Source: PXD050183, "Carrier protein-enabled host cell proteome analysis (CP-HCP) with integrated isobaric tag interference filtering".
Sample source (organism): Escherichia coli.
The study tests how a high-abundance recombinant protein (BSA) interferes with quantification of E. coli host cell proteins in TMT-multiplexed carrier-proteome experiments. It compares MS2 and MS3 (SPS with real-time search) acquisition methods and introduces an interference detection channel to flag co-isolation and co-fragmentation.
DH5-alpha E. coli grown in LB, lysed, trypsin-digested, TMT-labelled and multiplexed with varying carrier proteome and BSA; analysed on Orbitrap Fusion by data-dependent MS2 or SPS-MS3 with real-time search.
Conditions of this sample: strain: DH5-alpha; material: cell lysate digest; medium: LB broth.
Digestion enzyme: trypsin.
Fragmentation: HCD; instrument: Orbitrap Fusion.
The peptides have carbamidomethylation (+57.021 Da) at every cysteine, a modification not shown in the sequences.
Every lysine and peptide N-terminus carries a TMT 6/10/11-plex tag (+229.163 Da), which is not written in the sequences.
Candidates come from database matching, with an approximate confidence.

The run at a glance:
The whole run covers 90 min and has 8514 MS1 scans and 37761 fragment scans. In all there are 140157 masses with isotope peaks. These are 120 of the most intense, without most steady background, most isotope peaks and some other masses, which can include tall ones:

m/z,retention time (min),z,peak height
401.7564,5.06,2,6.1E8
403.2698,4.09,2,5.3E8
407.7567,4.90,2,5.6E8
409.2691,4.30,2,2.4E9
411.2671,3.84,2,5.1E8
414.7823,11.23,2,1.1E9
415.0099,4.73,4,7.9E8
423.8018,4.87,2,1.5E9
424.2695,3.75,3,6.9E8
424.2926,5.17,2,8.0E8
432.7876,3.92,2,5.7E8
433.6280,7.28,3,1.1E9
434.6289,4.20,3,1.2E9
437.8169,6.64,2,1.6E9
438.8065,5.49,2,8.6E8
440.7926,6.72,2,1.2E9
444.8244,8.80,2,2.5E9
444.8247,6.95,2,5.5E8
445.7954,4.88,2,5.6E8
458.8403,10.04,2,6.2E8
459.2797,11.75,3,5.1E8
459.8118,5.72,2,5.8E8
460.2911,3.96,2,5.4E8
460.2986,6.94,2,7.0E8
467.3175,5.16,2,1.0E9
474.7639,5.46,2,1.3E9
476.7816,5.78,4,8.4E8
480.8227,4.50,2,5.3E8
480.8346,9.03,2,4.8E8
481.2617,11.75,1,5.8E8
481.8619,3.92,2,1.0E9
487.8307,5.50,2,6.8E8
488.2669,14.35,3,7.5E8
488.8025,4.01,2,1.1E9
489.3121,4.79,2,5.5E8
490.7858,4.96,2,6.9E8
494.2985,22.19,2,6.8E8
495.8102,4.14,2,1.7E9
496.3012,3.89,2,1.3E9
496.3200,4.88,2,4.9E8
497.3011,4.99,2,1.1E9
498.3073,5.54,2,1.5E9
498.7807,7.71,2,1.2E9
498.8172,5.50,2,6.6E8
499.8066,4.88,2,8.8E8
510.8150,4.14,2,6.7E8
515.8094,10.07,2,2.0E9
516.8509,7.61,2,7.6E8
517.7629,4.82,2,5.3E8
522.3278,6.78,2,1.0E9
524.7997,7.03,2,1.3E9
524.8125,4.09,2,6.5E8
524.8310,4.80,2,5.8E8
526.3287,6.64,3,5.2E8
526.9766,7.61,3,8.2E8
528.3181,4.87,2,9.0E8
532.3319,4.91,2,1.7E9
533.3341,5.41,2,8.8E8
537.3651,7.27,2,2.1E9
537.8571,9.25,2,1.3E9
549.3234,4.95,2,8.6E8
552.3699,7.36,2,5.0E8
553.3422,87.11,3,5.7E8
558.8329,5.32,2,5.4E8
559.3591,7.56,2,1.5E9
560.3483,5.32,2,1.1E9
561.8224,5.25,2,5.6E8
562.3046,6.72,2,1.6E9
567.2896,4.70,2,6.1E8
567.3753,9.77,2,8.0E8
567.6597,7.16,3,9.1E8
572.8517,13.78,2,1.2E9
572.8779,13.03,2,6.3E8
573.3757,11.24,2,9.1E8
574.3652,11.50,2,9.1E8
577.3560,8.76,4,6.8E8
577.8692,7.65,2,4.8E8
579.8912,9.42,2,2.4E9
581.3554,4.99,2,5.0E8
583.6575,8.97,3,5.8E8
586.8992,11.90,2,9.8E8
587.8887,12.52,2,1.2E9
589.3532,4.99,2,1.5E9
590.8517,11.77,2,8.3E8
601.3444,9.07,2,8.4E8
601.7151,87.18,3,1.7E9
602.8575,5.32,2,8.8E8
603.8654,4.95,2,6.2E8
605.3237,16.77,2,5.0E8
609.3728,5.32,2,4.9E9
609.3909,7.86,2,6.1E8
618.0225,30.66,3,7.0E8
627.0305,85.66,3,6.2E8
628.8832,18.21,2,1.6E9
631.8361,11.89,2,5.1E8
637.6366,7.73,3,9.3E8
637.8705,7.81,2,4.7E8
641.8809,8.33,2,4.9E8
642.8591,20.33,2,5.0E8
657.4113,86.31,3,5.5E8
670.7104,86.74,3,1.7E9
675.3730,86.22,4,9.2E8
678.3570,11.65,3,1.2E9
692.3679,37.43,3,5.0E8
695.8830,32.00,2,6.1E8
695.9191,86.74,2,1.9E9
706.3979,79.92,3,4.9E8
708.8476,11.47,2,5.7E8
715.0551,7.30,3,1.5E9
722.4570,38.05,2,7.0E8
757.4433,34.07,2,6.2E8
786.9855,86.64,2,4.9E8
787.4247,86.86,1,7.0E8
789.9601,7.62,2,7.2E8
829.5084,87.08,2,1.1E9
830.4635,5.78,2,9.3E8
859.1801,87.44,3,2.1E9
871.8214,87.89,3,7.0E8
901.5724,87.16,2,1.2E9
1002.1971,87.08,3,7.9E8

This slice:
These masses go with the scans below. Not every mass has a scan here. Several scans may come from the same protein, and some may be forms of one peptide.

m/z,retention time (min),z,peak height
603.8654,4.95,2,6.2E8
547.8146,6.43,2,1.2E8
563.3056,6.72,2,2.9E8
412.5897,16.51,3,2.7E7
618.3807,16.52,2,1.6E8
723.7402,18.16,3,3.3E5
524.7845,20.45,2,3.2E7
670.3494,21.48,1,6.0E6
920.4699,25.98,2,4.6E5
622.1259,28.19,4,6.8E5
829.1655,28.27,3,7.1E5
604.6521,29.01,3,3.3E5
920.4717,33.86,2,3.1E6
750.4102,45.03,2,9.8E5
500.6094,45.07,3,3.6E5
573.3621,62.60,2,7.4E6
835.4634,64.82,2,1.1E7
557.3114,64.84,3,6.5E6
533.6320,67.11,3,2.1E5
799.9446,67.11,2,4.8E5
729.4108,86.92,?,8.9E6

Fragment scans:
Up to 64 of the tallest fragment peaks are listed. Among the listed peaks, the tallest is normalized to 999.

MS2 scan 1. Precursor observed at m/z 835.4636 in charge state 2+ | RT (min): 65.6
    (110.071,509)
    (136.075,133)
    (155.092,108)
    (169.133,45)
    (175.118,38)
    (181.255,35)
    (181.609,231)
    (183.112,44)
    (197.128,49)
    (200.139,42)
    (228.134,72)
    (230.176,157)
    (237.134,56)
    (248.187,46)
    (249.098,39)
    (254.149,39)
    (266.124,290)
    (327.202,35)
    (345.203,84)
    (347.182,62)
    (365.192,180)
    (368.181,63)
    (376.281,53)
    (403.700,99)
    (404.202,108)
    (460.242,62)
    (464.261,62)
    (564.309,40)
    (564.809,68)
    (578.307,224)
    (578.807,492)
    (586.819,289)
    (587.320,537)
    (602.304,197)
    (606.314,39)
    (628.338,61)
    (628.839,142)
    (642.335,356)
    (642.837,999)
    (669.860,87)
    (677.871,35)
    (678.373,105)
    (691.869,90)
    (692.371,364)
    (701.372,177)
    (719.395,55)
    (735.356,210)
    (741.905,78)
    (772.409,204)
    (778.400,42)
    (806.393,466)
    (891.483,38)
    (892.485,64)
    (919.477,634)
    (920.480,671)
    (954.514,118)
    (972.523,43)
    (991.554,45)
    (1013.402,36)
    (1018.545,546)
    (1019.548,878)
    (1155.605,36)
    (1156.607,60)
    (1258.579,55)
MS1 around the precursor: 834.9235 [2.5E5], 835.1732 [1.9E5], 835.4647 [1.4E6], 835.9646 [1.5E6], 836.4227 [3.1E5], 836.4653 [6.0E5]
Peak annotations: 920.480 [b6+ isotope], 919.477 [b6+], 1018.545 [b7+], 110.071 [Imm-H], 806.393 [b5+], 642.335 [b9++], 578.307 [b8++], 735.356 [b4+], 365.192 [internal VHQ], 691.869 [b10++], 345.203 [b1+], 464.261 [internal VHQV], 778.400 [a5+], 606.314 [b3+], 891.483 [a6+], 1155.605 [b8+], 327.202 [internal QVV]
Proposed peptide: DFNEALVHQVVVA
ID confidence: 99%

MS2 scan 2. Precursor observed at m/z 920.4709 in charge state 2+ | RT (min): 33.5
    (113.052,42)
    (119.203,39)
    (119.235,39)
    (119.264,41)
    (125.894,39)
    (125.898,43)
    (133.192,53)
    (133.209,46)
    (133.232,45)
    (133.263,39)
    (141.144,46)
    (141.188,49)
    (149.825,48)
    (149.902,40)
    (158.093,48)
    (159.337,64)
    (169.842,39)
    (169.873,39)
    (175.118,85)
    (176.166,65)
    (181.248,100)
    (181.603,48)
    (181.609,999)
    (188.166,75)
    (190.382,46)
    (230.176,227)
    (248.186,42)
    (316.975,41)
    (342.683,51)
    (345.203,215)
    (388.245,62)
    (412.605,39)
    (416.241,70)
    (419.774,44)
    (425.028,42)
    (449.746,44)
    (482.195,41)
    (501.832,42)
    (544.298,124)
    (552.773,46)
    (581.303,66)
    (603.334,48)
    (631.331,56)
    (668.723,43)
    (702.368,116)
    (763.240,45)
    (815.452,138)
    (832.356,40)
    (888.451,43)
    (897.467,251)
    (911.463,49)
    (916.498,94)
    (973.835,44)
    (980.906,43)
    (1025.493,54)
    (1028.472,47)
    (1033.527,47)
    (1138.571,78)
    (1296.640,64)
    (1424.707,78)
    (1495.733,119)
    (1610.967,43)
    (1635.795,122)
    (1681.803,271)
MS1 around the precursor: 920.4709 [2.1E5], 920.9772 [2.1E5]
Peak annotations: 345.203 [b1+], 815.452 [b6+], 544.298 [b3+], 1495.733 [y14+], 702.368 [b5+], 916.498 [b7+], 175.118 [y1+], 1424.707 [y13+], 1138.571 [y10+], 416.241 [b2+], 581.303 [y5+], 1296.640 [y12+], 388.245 [a2+], 631.331 [b4+], 1025.493 [y9+], 911.463 [prec-H2O++], 603.334 [a4+], 158.093 [y1-NH3+]
Proposed peptide: DAQSALTVS[Formyl]ETTFGR
ID confidence: 75%

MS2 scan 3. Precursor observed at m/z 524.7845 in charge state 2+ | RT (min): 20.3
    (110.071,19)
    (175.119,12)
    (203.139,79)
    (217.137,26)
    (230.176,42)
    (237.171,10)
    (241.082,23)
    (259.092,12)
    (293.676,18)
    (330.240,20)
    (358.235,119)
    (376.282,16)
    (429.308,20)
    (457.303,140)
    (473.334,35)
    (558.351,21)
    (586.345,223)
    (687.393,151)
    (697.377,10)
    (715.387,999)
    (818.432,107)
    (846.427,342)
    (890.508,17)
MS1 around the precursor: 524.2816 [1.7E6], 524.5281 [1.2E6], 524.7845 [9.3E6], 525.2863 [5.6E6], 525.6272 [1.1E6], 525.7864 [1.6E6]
Peak annotations: 715.387 [b4+], 846.427 [b5+], 586.345 [b3+], 687.393 [a4+], 457.303 [b2+], 358.235 [b1+], 818.432 [a5+], 203.139 [y2+], 241.082 [internal EE-H2O], 558.351 [a3+], 429.308 [a2+], 330.240 [a1+], 259.092 [internal EE], 697.377 [b4-H2O+]
Proposed peptide: QVEEMLA
ID confidence: 95%

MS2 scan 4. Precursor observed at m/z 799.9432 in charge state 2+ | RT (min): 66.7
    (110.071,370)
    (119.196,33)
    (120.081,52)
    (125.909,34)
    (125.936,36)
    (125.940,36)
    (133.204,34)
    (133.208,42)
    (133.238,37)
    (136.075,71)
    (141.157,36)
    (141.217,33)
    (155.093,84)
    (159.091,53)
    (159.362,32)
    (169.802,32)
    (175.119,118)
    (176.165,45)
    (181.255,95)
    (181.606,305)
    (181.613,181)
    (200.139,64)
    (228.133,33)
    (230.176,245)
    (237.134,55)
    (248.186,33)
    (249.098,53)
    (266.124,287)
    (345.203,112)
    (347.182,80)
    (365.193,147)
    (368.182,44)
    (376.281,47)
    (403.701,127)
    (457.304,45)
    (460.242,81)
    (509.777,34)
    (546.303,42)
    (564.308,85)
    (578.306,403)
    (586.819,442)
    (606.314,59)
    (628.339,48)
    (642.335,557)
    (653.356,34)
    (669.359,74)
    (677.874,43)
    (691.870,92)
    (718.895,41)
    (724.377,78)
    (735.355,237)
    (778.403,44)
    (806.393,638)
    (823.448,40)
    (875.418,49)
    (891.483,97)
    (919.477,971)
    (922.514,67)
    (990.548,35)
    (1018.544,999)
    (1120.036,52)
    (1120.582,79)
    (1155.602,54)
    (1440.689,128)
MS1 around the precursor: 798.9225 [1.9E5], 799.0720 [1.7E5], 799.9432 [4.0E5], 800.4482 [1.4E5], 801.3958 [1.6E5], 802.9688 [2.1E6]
Compared with scan 1, the neutral mass is about 71.04 Da lighter. The peaks in common include scan 1's b4+, b5+, b6+, b7+, b8+, b8++, b9++ and b10++.
Peak annotations: 1018.544 [b7+], 919.477 [b6+], 806.393 [b5+], 642.335 [b9++], 578.306 [b8++], 110.071 [Imm-H], 266.124 [internal HQ], 735.355 [b4+], 365.193 [internal VHQ], 891.483 [a6+], 691.870 [b10++], 200.139 [internal QV-CO], 606.314 [b3+], 237.134 [internal VH], 1155.602 [b8+], 120.081 [Imm-F], 990.548 [a7+], 228.133 [internal QV]
Proposed peptide: DFNEALVHQVVV
ID confidence: 99%

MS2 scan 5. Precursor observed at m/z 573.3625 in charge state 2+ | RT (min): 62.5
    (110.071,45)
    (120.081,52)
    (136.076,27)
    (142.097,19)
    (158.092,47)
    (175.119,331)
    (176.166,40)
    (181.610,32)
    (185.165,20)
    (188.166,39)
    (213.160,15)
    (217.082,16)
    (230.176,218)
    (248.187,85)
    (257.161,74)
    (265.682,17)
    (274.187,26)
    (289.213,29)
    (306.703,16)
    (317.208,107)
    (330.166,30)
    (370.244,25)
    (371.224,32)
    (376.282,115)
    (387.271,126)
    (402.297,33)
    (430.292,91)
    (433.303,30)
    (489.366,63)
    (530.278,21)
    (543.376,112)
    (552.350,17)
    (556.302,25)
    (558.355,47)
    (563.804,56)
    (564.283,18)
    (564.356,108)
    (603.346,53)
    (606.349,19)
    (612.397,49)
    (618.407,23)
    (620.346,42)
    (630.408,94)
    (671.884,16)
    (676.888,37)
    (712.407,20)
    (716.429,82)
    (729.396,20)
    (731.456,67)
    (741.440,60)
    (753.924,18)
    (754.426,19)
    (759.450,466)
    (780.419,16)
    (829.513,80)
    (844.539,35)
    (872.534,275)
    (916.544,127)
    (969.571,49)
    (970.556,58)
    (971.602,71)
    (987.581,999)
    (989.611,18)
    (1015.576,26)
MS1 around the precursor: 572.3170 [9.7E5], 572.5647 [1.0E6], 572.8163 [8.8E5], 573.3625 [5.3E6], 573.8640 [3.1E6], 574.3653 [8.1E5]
Peak annotations: 759.450 [b5+], 175.119 [y1+], 872.534 [b6+], 387.271 [y3+], 543.376 [b3+], 564.356 [prec-H2O++], 317.208 [b1+], 630.408 [b4+], 430.292 [b2+], 716.429 [y6+], 829.513 [y7+], 257.161 [y2-NH3+], 971.602 [b7+], 731.456 [a5+], 741.440 [b5-H2O+], 603.346 [y5+], 612.397 [b4-H2O+], 158.092 [y1-NH3+], 844.539 [a6+], 402.297 [a2+], 330.166 [internal LSE], 274.187 [y2+], 370.244 [y3-NH3+], 185.165 [internal LV-CO], 217.082 [internal SE], 213.160 [internal LV]
Proposed peptide: SILSELVR
ID confidence: 99%

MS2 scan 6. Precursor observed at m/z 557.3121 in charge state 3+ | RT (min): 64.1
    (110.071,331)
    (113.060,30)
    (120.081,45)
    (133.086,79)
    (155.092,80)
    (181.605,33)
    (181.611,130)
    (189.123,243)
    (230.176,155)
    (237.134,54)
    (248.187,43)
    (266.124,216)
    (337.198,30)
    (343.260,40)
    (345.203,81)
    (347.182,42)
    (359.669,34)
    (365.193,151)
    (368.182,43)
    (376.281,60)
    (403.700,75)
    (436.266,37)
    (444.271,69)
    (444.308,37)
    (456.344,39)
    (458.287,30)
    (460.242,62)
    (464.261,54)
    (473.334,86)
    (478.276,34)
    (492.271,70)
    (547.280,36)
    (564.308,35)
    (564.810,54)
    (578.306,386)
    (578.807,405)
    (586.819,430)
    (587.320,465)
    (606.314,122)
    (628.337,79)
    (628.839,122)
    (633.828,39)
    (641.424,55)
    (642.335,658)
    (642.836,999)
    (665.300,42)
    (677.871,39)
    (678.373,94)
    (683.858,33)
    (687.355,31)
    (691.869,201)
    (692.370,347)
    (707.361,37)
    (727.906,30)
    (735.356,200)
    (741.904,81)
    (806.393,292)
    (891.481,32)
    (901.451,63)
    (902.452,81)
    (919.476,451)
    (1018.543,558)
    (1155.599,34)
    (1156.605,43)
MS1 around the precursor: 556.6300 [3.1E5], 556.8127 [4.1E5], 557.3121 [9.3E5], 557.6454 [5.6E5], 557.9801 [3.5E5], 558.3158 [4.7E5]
Same neutral mass as scan 1, in a different charge state, but 2 min earlier. Shared peaks include that scan's b4+, b5+, b6+, b7+, b8+, b8++, b9++ and b10++.
Peak annotations: 642.836 [b9++ isotope], 642.335 [b9++], 1018.543 [b7+], 919.476 [b6+], 578.807 [b8++ isotope], 578.306 [b8++], 110.071 [Imm-H], 806.393 [b5+], 189.123 [y2+], 266.124 [internal HQ], 691.869 [b10++], 735.356 [b4+], 365.193 [internal VHQ], 606.314 [b3+], 902.452 [b6-NH3+], 345.203 [b1+], 492.271 [b2+], 464.261 [internal VHQV], 237.134 [internal VH], 120.081 [Imm-F], 1156.605 [b8+ isotope], 633.828 [b9-NH3++], 707.361 [a4+], 478.276 [internal LVHQ], 1155.599 [b8+], 891.481 [a6+]
Proposed peptide: DFNEALVHQVVVA
ID confidence: 99%

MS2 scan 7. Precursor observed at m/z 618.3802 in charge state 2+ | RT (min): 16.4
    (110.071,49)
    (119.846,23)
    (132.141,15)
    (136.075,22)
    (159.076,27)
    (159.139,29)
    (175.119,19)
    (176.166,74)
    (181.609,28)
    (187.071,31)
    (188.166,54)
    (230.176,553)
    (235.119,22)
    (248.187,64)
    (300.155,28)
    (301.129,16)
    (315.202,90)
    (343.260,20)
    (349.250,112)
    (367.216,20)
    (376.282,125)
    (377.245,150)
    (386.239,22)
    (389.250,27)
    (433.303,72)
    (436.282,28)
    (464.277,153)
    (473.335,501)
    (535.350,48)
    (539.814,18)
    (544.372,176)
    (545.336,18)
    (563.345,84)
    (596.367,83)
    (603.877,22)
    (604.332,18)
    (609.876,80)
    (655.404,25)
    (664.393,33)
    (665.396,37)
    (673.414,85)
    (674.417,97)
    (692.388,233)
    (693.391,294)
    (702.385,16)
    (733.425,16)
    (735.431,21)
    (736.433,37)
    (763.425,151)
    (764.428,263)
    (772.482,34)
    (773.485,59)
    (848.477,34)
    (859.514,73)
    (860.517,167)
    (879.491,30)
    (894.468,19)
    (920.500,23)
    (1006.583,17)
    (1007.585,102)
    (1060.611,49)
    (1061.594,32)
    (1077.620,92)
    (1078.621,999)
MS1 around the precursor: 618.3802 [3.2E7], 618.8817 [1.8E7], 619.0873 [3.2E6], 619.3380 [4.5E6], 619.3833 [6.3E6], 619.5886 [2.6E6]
Peak annotations: 473.335 [y2+], 692.388 [b4+], 544.372 [y3+], 464.277 [b2+], 763.425 [b5+], 377.245 [b1+], 376.282 [y1+], 349.250 [a1+], 673.414 [y4+], 563.345 [b3+], 609.876 [prec-NH3++], 859.514 [y6+], 535.350 [a3+], 772.482 [y5+], 664.393 [a4+], 436.282 [a2+], 655.404 [y4-H2O+], 735.431 [a5+], 545.336 [b3-H2O+]
Proposed peptide: FSVEAPK
ID confidence: 99%

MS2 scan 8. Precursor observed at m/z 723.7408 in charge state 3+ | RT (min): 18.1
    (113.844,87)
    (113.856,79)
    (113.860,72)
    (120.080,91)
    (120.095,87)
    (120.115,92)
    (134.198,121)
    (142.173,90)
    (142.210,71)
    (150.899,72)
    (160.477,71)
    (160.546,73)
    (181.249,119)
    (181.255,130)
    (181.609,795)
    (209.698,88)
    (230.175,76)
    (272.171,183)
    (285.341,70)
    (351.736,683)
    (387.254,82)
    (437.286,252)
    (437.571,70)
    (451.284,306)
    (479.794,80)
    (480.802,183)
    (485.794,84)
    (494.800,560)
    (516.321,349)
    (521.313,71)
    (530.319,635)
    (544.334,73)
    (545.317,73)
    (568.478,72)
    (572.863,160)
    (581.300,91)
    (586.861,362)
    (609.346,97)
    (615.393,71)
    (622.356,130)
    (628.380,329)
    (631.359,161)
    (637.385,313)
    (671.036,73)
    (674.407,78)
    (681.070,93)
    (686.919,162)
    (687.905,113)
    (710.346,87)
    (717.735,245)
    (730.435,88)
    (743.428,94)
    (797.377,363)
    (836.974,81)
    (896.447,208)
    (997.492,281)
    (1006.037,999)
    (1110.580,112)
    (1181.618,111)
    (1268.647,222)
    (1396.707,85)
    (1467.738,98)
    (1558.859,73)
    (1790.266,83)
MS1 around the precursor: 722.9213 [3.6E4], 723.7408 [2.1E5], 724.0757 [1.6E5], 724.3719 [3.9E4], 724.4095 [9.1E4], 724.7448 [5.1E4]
Peak annotations: 351.736 [b2++], 530.319 [b6++], 494.800 [b5++], 797.377 [y7+], 586.861 [b7++], 628.380 [b8-H2O++], 637.385 [b8++], 451.284 [b4++], 997.492 [y9+], 717.735 [prec-H2O+++], 1268.647 [y12+], 896.447 [y8+], 686.919 [b9++], 1110.580 [y10+], 1181.618 [y11+], 1467.738 [y14+], 120.080 [Imm-F], 581.300 [y5+], 730.435 [b10++], 710.346 [y6+], 1396.707 [y13+], 485.794 [b5-H2O++], 387.254 [b3++], 836.974 [b12-NH3++], 521.313 [b6-H2O++]
Proposed peptide: KDAQSALTVSETTFGR
ID confidence: 99%

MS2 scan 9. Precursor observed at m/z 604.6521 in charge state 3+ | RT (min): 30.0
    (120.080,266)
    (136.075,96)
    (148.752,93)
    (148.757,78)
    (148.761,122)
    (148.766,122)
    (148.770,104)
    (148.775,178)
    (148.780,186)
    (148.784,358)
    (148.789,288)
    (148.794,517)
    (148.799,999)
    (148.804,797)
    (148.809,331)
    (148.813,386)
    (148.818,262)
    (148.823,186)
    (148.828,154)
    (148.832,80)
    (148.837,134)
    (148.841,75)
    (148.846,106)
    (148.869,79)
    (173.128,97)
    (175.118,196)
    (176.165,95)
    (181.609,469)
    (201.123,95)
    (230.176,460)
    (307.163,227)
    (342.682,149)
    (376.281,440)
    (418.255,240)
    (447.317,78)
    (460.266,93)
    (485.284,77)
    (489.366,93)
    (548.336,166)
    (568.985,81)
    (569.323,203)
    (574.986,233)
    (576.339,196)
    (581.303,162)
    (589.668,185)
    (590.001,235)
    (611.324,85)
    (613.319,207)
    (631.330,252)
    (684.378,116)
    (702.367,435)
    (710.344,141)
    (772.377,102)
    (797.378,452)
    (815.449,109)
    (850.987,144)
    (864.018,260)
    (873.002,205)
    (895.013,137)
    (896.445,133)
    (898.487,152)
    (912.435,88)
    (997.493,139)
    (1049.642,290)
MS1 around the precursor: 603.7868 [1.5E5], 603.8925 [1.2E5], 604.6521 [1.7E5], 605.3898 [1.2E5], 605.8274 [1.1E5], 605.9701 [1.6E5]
Relative to scan 8, this peptide measures about 357.27 Da lighter. Recurring here: that scan's y5+, y6+, y7+, y8+ and y9+.
Peak annotations: 797.378 [y7+], 702.367 [b5+], 120.080 [Imm-F], 631.330 [b4+], 613.319 [b4-H2O+], 175.118 [y1+], 581.303 [y5+], 898.487 [b7-H2O+], 710.344 [y6+], 997.493 [y9+], 896.445 [y8+], 815.449 [b6+]
Proposed peptide: DAQSALTVSETTFGR
ID confidence: 99%

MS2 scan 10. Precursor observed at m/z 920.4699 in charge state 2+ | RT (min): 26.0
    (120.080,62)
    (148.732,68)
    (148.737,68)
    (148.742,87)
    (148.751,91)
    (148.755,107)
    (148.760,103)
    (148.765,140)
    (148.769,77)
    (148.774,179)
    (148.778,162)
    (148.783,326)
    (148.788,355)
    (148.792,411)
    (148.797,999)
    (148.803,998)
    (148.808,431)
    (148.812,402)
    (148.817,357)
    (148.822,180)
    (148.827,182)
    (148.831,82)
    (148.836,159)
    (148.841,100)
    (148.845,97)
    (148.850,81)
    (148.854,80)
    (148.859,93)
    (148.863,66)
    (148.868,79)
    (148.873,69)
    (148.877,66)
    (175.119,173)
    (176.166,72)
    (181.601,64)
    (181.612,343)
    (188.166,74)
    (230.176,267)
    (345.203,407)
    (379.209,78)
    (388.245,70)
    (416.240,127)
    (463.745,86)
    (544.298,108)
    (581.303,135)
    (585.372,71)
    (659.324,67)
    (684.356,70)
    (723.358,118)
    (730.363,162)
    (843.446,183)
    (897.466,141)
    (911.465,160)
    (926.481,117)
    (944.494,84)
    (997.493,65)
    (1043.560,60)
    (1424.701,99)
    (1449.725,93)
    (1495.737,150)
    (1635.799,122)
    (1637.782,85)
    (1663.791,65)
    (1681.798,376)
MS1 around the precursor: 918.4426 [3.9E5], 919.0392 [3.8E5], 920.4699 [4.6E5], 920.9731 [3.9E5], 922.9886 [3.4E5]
Relative to scan 9, this peptide measures about 27.99 Da heavier. Recurring here: that scan's y1+, y5+ and y9+. Shifted by that mass: that scan's b4+ to 659.324, b5+ to 730.363, b6+ to 843.446.
Peak annotations: 345.203 [b1+], 843.446 [b6+], 175.119 [y1+], 730.363 [b5+], 911.465 [prec-H2O++], 1495.737 [y14+], 581.303 [y5+], 416.240 [b2+], 926.481 [b7-H2O+], 544.298 [b3+], 1424.701 [y13+], 944.494 [b7+], 379.209 [y3+], 388.245 [a2+], 659.324 [b4+], 997.493 [y9+], 120.080 [Imm-F], 1043.560 [b8+]
Proposed peptide: DAQS[Formyl]ALTVSETTFGR
ID confidence: 90%

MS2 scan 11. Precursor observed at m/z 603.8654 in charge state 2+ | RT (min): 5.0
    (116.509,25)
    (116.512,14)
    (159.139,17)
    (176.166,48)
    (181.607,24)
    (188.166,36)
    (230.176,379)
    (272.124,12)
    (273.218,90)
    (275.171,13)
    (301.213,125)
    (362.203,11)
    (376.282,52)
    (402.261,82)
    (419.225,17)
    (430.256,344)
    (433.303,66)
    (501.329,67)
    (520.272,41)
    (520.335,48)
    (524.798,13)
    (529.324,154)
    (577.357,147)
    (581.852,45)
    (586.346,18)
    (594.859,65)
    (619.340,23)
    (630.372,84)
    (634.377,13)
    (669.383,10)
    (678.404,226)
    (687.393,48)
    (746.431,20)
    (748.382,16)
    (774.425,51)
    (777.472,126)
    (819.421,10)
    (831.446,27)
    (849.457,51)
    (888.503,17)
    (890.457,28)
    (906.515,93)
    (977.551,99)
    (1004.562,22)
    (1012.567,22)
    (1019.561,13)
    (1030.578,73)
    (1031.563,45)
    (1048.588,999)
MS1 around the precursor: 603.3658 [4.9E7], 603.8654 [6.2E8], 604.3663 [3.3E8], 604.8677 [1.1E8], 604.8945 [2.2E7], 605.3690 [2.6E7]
Peak annotations: 430.256 [b2+], 678.404 [y5+], 529.324 [b3+], 577.357 [y4+], 777.472 [y6+], 301.213 [b1+], 906.515 [y7+], 273.218 [a1+], 630.372 [b4+], 402.261 [a2+], 501.329 [a3+], 433.303 [y2+], 594.859 [prec-H2O++], 376.282 [y1+], 774.425 [b6+], 520.335 [y3+], 687.393 [b5+], 831.446 [b7+], 746.431 [a6+], 888.503 [y7-H2O+], 669.383 [b5-H2O+]
Proposed peptide: AEVTGSGK
ID confidence: 99%

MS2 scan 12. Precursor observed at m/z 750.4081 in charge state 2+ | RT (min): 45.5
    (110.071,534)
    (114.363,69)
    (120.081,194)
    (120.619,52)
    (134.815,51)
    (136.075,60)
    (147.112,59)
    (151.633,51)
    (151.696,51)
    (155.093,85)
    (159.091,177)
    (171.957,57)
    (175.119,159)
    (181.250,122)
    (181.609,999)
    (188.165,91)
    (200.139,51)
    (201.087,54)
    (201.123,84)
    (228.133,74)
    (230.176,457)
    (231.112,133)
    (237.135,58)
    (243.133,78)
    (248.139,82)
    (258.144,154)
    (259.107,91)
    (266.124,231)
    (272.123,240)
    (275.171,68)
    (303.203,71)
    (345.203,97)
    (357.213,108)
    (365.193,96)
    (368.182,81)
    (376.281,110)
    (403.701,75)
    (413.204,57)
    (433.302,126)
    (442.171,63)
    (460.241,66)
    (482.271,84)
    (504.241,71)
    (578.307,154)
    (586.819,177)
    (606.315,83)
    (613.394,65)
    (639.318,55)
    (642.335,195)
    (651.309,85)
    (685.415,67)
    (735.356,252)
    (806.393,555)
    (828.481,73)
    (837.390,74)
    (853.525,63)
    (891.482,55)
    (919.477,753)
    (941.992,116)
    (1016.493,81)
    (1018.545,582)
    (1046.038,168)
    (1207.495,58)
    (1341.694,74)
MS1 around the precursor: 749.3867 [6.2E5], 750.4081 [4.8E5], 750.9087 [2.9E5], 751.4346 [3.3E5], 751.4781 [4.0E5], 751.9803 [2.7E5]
Against scan 4, this peptide measures about 99.07 Da lighter. Shared peaks include scan 4's b3+, b4+, b5+, b6+, b7+, b8++ and b9++.
Peak annotations: 919.477 [b6+], 1018.545 [b7+], 806.393 [b5+], 110.071 [Imm-H], 735.356 [b4+], 642.335 [b9++], 120.081 [Imm-F], 578.307 [b8++], 345.203 [b1+], 365.193 [internal VHQ], 482.271 [y4+], 606.315 [b3+], 891.482 [a6+]
Proposed peptide: DFNEALVHQVV
ID confidence: 99%

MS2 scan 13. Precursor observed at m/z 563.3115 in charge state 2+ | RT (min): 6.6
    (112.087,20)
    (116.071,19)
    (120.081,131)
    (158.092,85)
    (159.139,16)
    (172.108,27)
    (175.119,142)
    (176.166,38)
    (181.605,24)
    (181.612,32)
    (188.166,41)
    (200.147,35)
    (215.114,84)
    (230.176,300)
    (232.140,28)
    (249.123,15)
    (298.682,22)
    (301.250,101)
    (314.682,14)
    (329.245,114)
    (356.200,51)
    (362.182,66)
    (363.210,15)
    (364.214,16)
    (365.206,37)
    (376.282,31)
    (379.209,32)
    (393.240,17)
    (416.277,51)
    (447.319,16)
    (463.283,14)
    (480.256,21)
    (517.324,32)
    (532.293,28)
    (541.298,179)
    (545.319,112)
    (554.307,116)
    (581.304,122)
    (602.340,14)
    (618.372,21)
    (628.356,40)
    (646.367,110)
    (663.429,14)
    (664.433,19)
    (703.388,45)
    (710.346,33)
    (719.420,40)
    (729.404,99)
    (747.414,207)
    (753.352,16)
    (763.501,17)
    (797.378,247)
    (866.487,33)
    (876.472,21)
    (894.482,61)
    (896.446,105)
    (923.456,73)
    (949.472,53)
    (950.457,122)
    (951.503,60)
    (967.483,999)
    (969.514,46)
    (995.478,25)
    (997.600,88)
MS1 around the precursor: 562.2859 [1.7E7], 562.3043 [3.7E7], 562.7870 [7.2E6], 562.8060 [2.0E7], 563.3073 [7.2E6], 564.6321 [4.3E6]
Compared with scan 9, the neutral mass is about 686.33 Da lighter. Recurring here: scan 9's y1+, y5+, y6+ and y7+.
Peak annotations: 797.378 [y7+], 747.414 [b5+], 175.119 [y1+], 120.081 [Imm-F], 581.304 [y5+], 554.307 [prec-H2O++], 329.245 [b1+], 545.319 [b3+], 646.367 [b4+], 729.404 [b5-H2O+], 158.092 [y1-NH3+], 215.114 [y2-NH3+], 362.182 [y3-NH3+], 894.482 [b6+], 951.503 [b7+], 416.277 [b2+], 719.420 [a5+], 628.356 [b4-H2O+], 866.487 [a6+], 710.346 [y6+], 517.324 [a3+], 379.209 [y3+], 232.140 [y2+], 876.472 [b6-H2O+], 480.256 [y4+], 112.087 [Imm-R-NH3], 249.123 [internal TF]
Proposed peptide: VSETTFGR
ID confidence: 99%

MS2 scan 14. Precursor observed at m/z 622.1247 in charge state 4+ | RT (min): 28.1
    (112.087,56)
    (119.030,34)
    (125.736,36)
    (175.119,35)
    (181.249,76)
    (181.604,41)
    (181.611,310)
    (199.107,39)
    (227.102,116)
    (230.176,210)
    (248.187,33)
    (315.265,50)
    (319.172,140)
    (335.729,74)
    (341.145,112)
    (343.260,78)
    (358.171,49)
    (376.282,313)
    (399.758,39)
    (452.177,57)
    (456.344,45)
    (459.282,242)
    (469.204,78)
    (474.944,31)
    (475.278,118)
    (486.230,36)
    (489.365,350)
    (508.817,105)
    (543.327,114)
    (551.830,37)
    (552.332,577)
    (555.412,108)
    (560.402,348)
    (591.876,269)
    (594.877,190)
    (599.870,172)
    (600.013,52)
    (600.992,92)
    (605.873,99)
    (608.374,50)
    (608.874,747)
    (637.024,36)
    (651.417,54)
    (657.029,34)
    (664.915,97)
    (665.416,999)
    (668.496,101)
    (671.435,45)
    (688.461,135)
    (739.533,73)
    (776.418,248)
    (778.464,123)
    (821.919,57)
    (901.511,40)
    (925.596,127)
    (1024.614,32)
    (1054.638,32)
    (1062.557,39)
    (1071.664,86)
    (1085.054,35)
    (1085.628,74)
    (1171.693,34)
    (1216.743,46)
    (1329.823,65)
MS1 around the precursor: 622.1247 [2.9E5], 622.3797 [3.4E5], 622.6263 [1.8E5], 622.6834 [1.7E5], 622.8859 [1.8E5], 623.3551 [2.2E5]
Peak annotations: 665.416 [b8++], 608.874 [b7++], 552.332 [b6++], 489.365 [y2+], 560.402 [y3+], 376.282 [y1+], 459.282 [b4++], 599.870 [b7-H2O++], 688.461 [y4+], 778.464 [b10++], 543.327 [b6-H2O++], 508.817 [b5++], 1329.823 [b8+], 1216.743 [b7+], 671.435 [y4-NH3+]
Proposed peptide: SKQDVSLLPENQQALK
ID confidence: 99%

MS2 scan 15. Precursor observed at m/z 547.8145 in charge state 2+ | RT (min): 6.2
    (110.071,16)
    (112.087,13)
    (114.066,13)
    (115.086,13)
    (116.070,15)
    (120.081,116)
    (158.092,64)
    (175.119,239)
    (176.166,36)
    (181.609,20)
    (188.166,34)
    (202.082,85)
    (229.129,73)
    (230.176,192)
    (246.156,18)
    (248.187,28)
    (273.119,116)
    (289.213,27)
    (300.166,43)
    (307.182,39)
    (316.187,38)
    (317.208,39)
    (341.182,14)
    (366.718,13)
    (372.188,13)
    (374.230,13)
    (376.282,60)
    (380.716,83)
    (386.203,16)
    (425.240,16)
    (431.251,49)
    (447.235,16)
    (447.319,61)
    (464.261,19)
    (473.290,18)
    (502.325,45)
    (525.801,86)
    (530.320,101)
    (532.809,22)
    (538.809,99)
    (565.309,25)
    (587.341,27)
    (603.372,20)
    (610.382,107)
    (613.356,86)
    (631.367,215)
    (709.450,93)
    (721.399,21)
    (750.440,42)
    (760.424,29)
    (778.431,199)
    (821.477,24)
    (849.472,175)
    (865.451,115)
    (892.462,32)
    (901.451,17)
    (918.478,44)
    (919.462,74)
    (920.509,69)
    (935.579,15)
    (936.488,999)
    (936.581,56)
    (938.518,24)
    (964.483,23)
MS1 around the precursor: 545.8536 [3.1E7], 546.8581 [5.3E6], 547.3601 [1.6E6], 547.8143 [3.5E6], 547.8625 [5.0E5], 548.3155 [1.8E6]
Peak annotations: 175.119 [y1+], 631.367 [b5+], 778.431 [b6+], 849.472 [b7+], 120.081 [Imm-F], 530.320 [b4+], 538.809 [prec-H2O++], 613.356 [b5-H2O+], 380.716 [y8-H2O++], 229.129 [y2-NH3+], 920.509 [b8+], 158.092 [y1-NH3+], 431.251 [b3+], 502.325 [a4+], 300.166 [y3-NH3+], 750.440 [a6+], 317.208 [b1+], 760.424 [b6-H2O+], 289.213 [a1+], 565.309 [y5+], 821.477 [a7+], 721.399 [y7+], 603.372 [a5+], 464.261 [y4+], 246.156 [y2+], 447.235 [y4-NH3+], 374.230 [b2+], 112.087 [Imm-R-NH3]
Proposed peptide: SGGVTFAAR
ID confidence: 99%

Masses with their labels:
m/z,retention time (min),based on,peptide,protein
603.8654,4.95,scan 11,AEVTGSGK,rplD
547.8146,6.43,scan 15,SGGVTFAAR,rplD
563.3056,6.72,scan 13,VSETTFGR,rplD
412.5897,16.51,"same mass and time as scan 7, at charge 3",FSVEAPK,rplD
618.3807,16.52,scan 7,FSVEAPK,rplD
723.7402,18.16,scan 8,KDAQSALTVSETTFGR,rplD
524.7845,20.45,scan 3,QVEEMLA,rplD
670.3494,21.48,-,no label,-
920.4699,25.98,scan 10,DAQS[Formyl]ALTVSETTFGR,rplD
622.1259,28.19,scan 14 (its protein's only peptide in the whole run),SKQDVSLLPENQQALK,btsR (rests on one peptide)
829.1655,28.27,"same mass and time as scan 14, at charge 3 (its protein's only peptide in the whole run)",SKQDVSLLPENQQALK,btsR (rests on one peptide)
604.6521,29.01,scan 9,DAQSALTVSETTFGR,rplD
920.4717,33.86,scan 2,DAQSALTVS[Formyl]ETTFGR (uncertain),"rplD, if the peptide is right"
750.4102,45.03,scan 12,DFNEALVHQVV,rplD
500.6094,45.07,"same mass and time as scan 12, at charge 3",DFNEALVHQVV,rplD
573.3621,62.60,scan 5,SILSELVR,rplD
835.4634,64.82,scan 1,DFNEALVHQVVVA,rplD
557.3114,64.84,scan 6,DFNEALVHQVVVA,rplD
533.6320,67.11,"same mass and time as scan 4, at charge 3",DFNEALVHQVVV,rplD
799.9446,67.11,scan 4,DFNEALVHQVVV,rplD
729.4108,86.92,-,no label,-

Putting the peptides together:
- Scans 1, 3, 4, 5, 6, 7, 8, 9, 10, 11, 12, 13 and 15: 11 peptides of Large ribosomal subunit protein uL4 (rplD, P60725). These scans cover residues 6-34, 50-57, 80-88, 107-114, 124-130 and 195-201 of its 201 residues. Scan 2 may belong here too.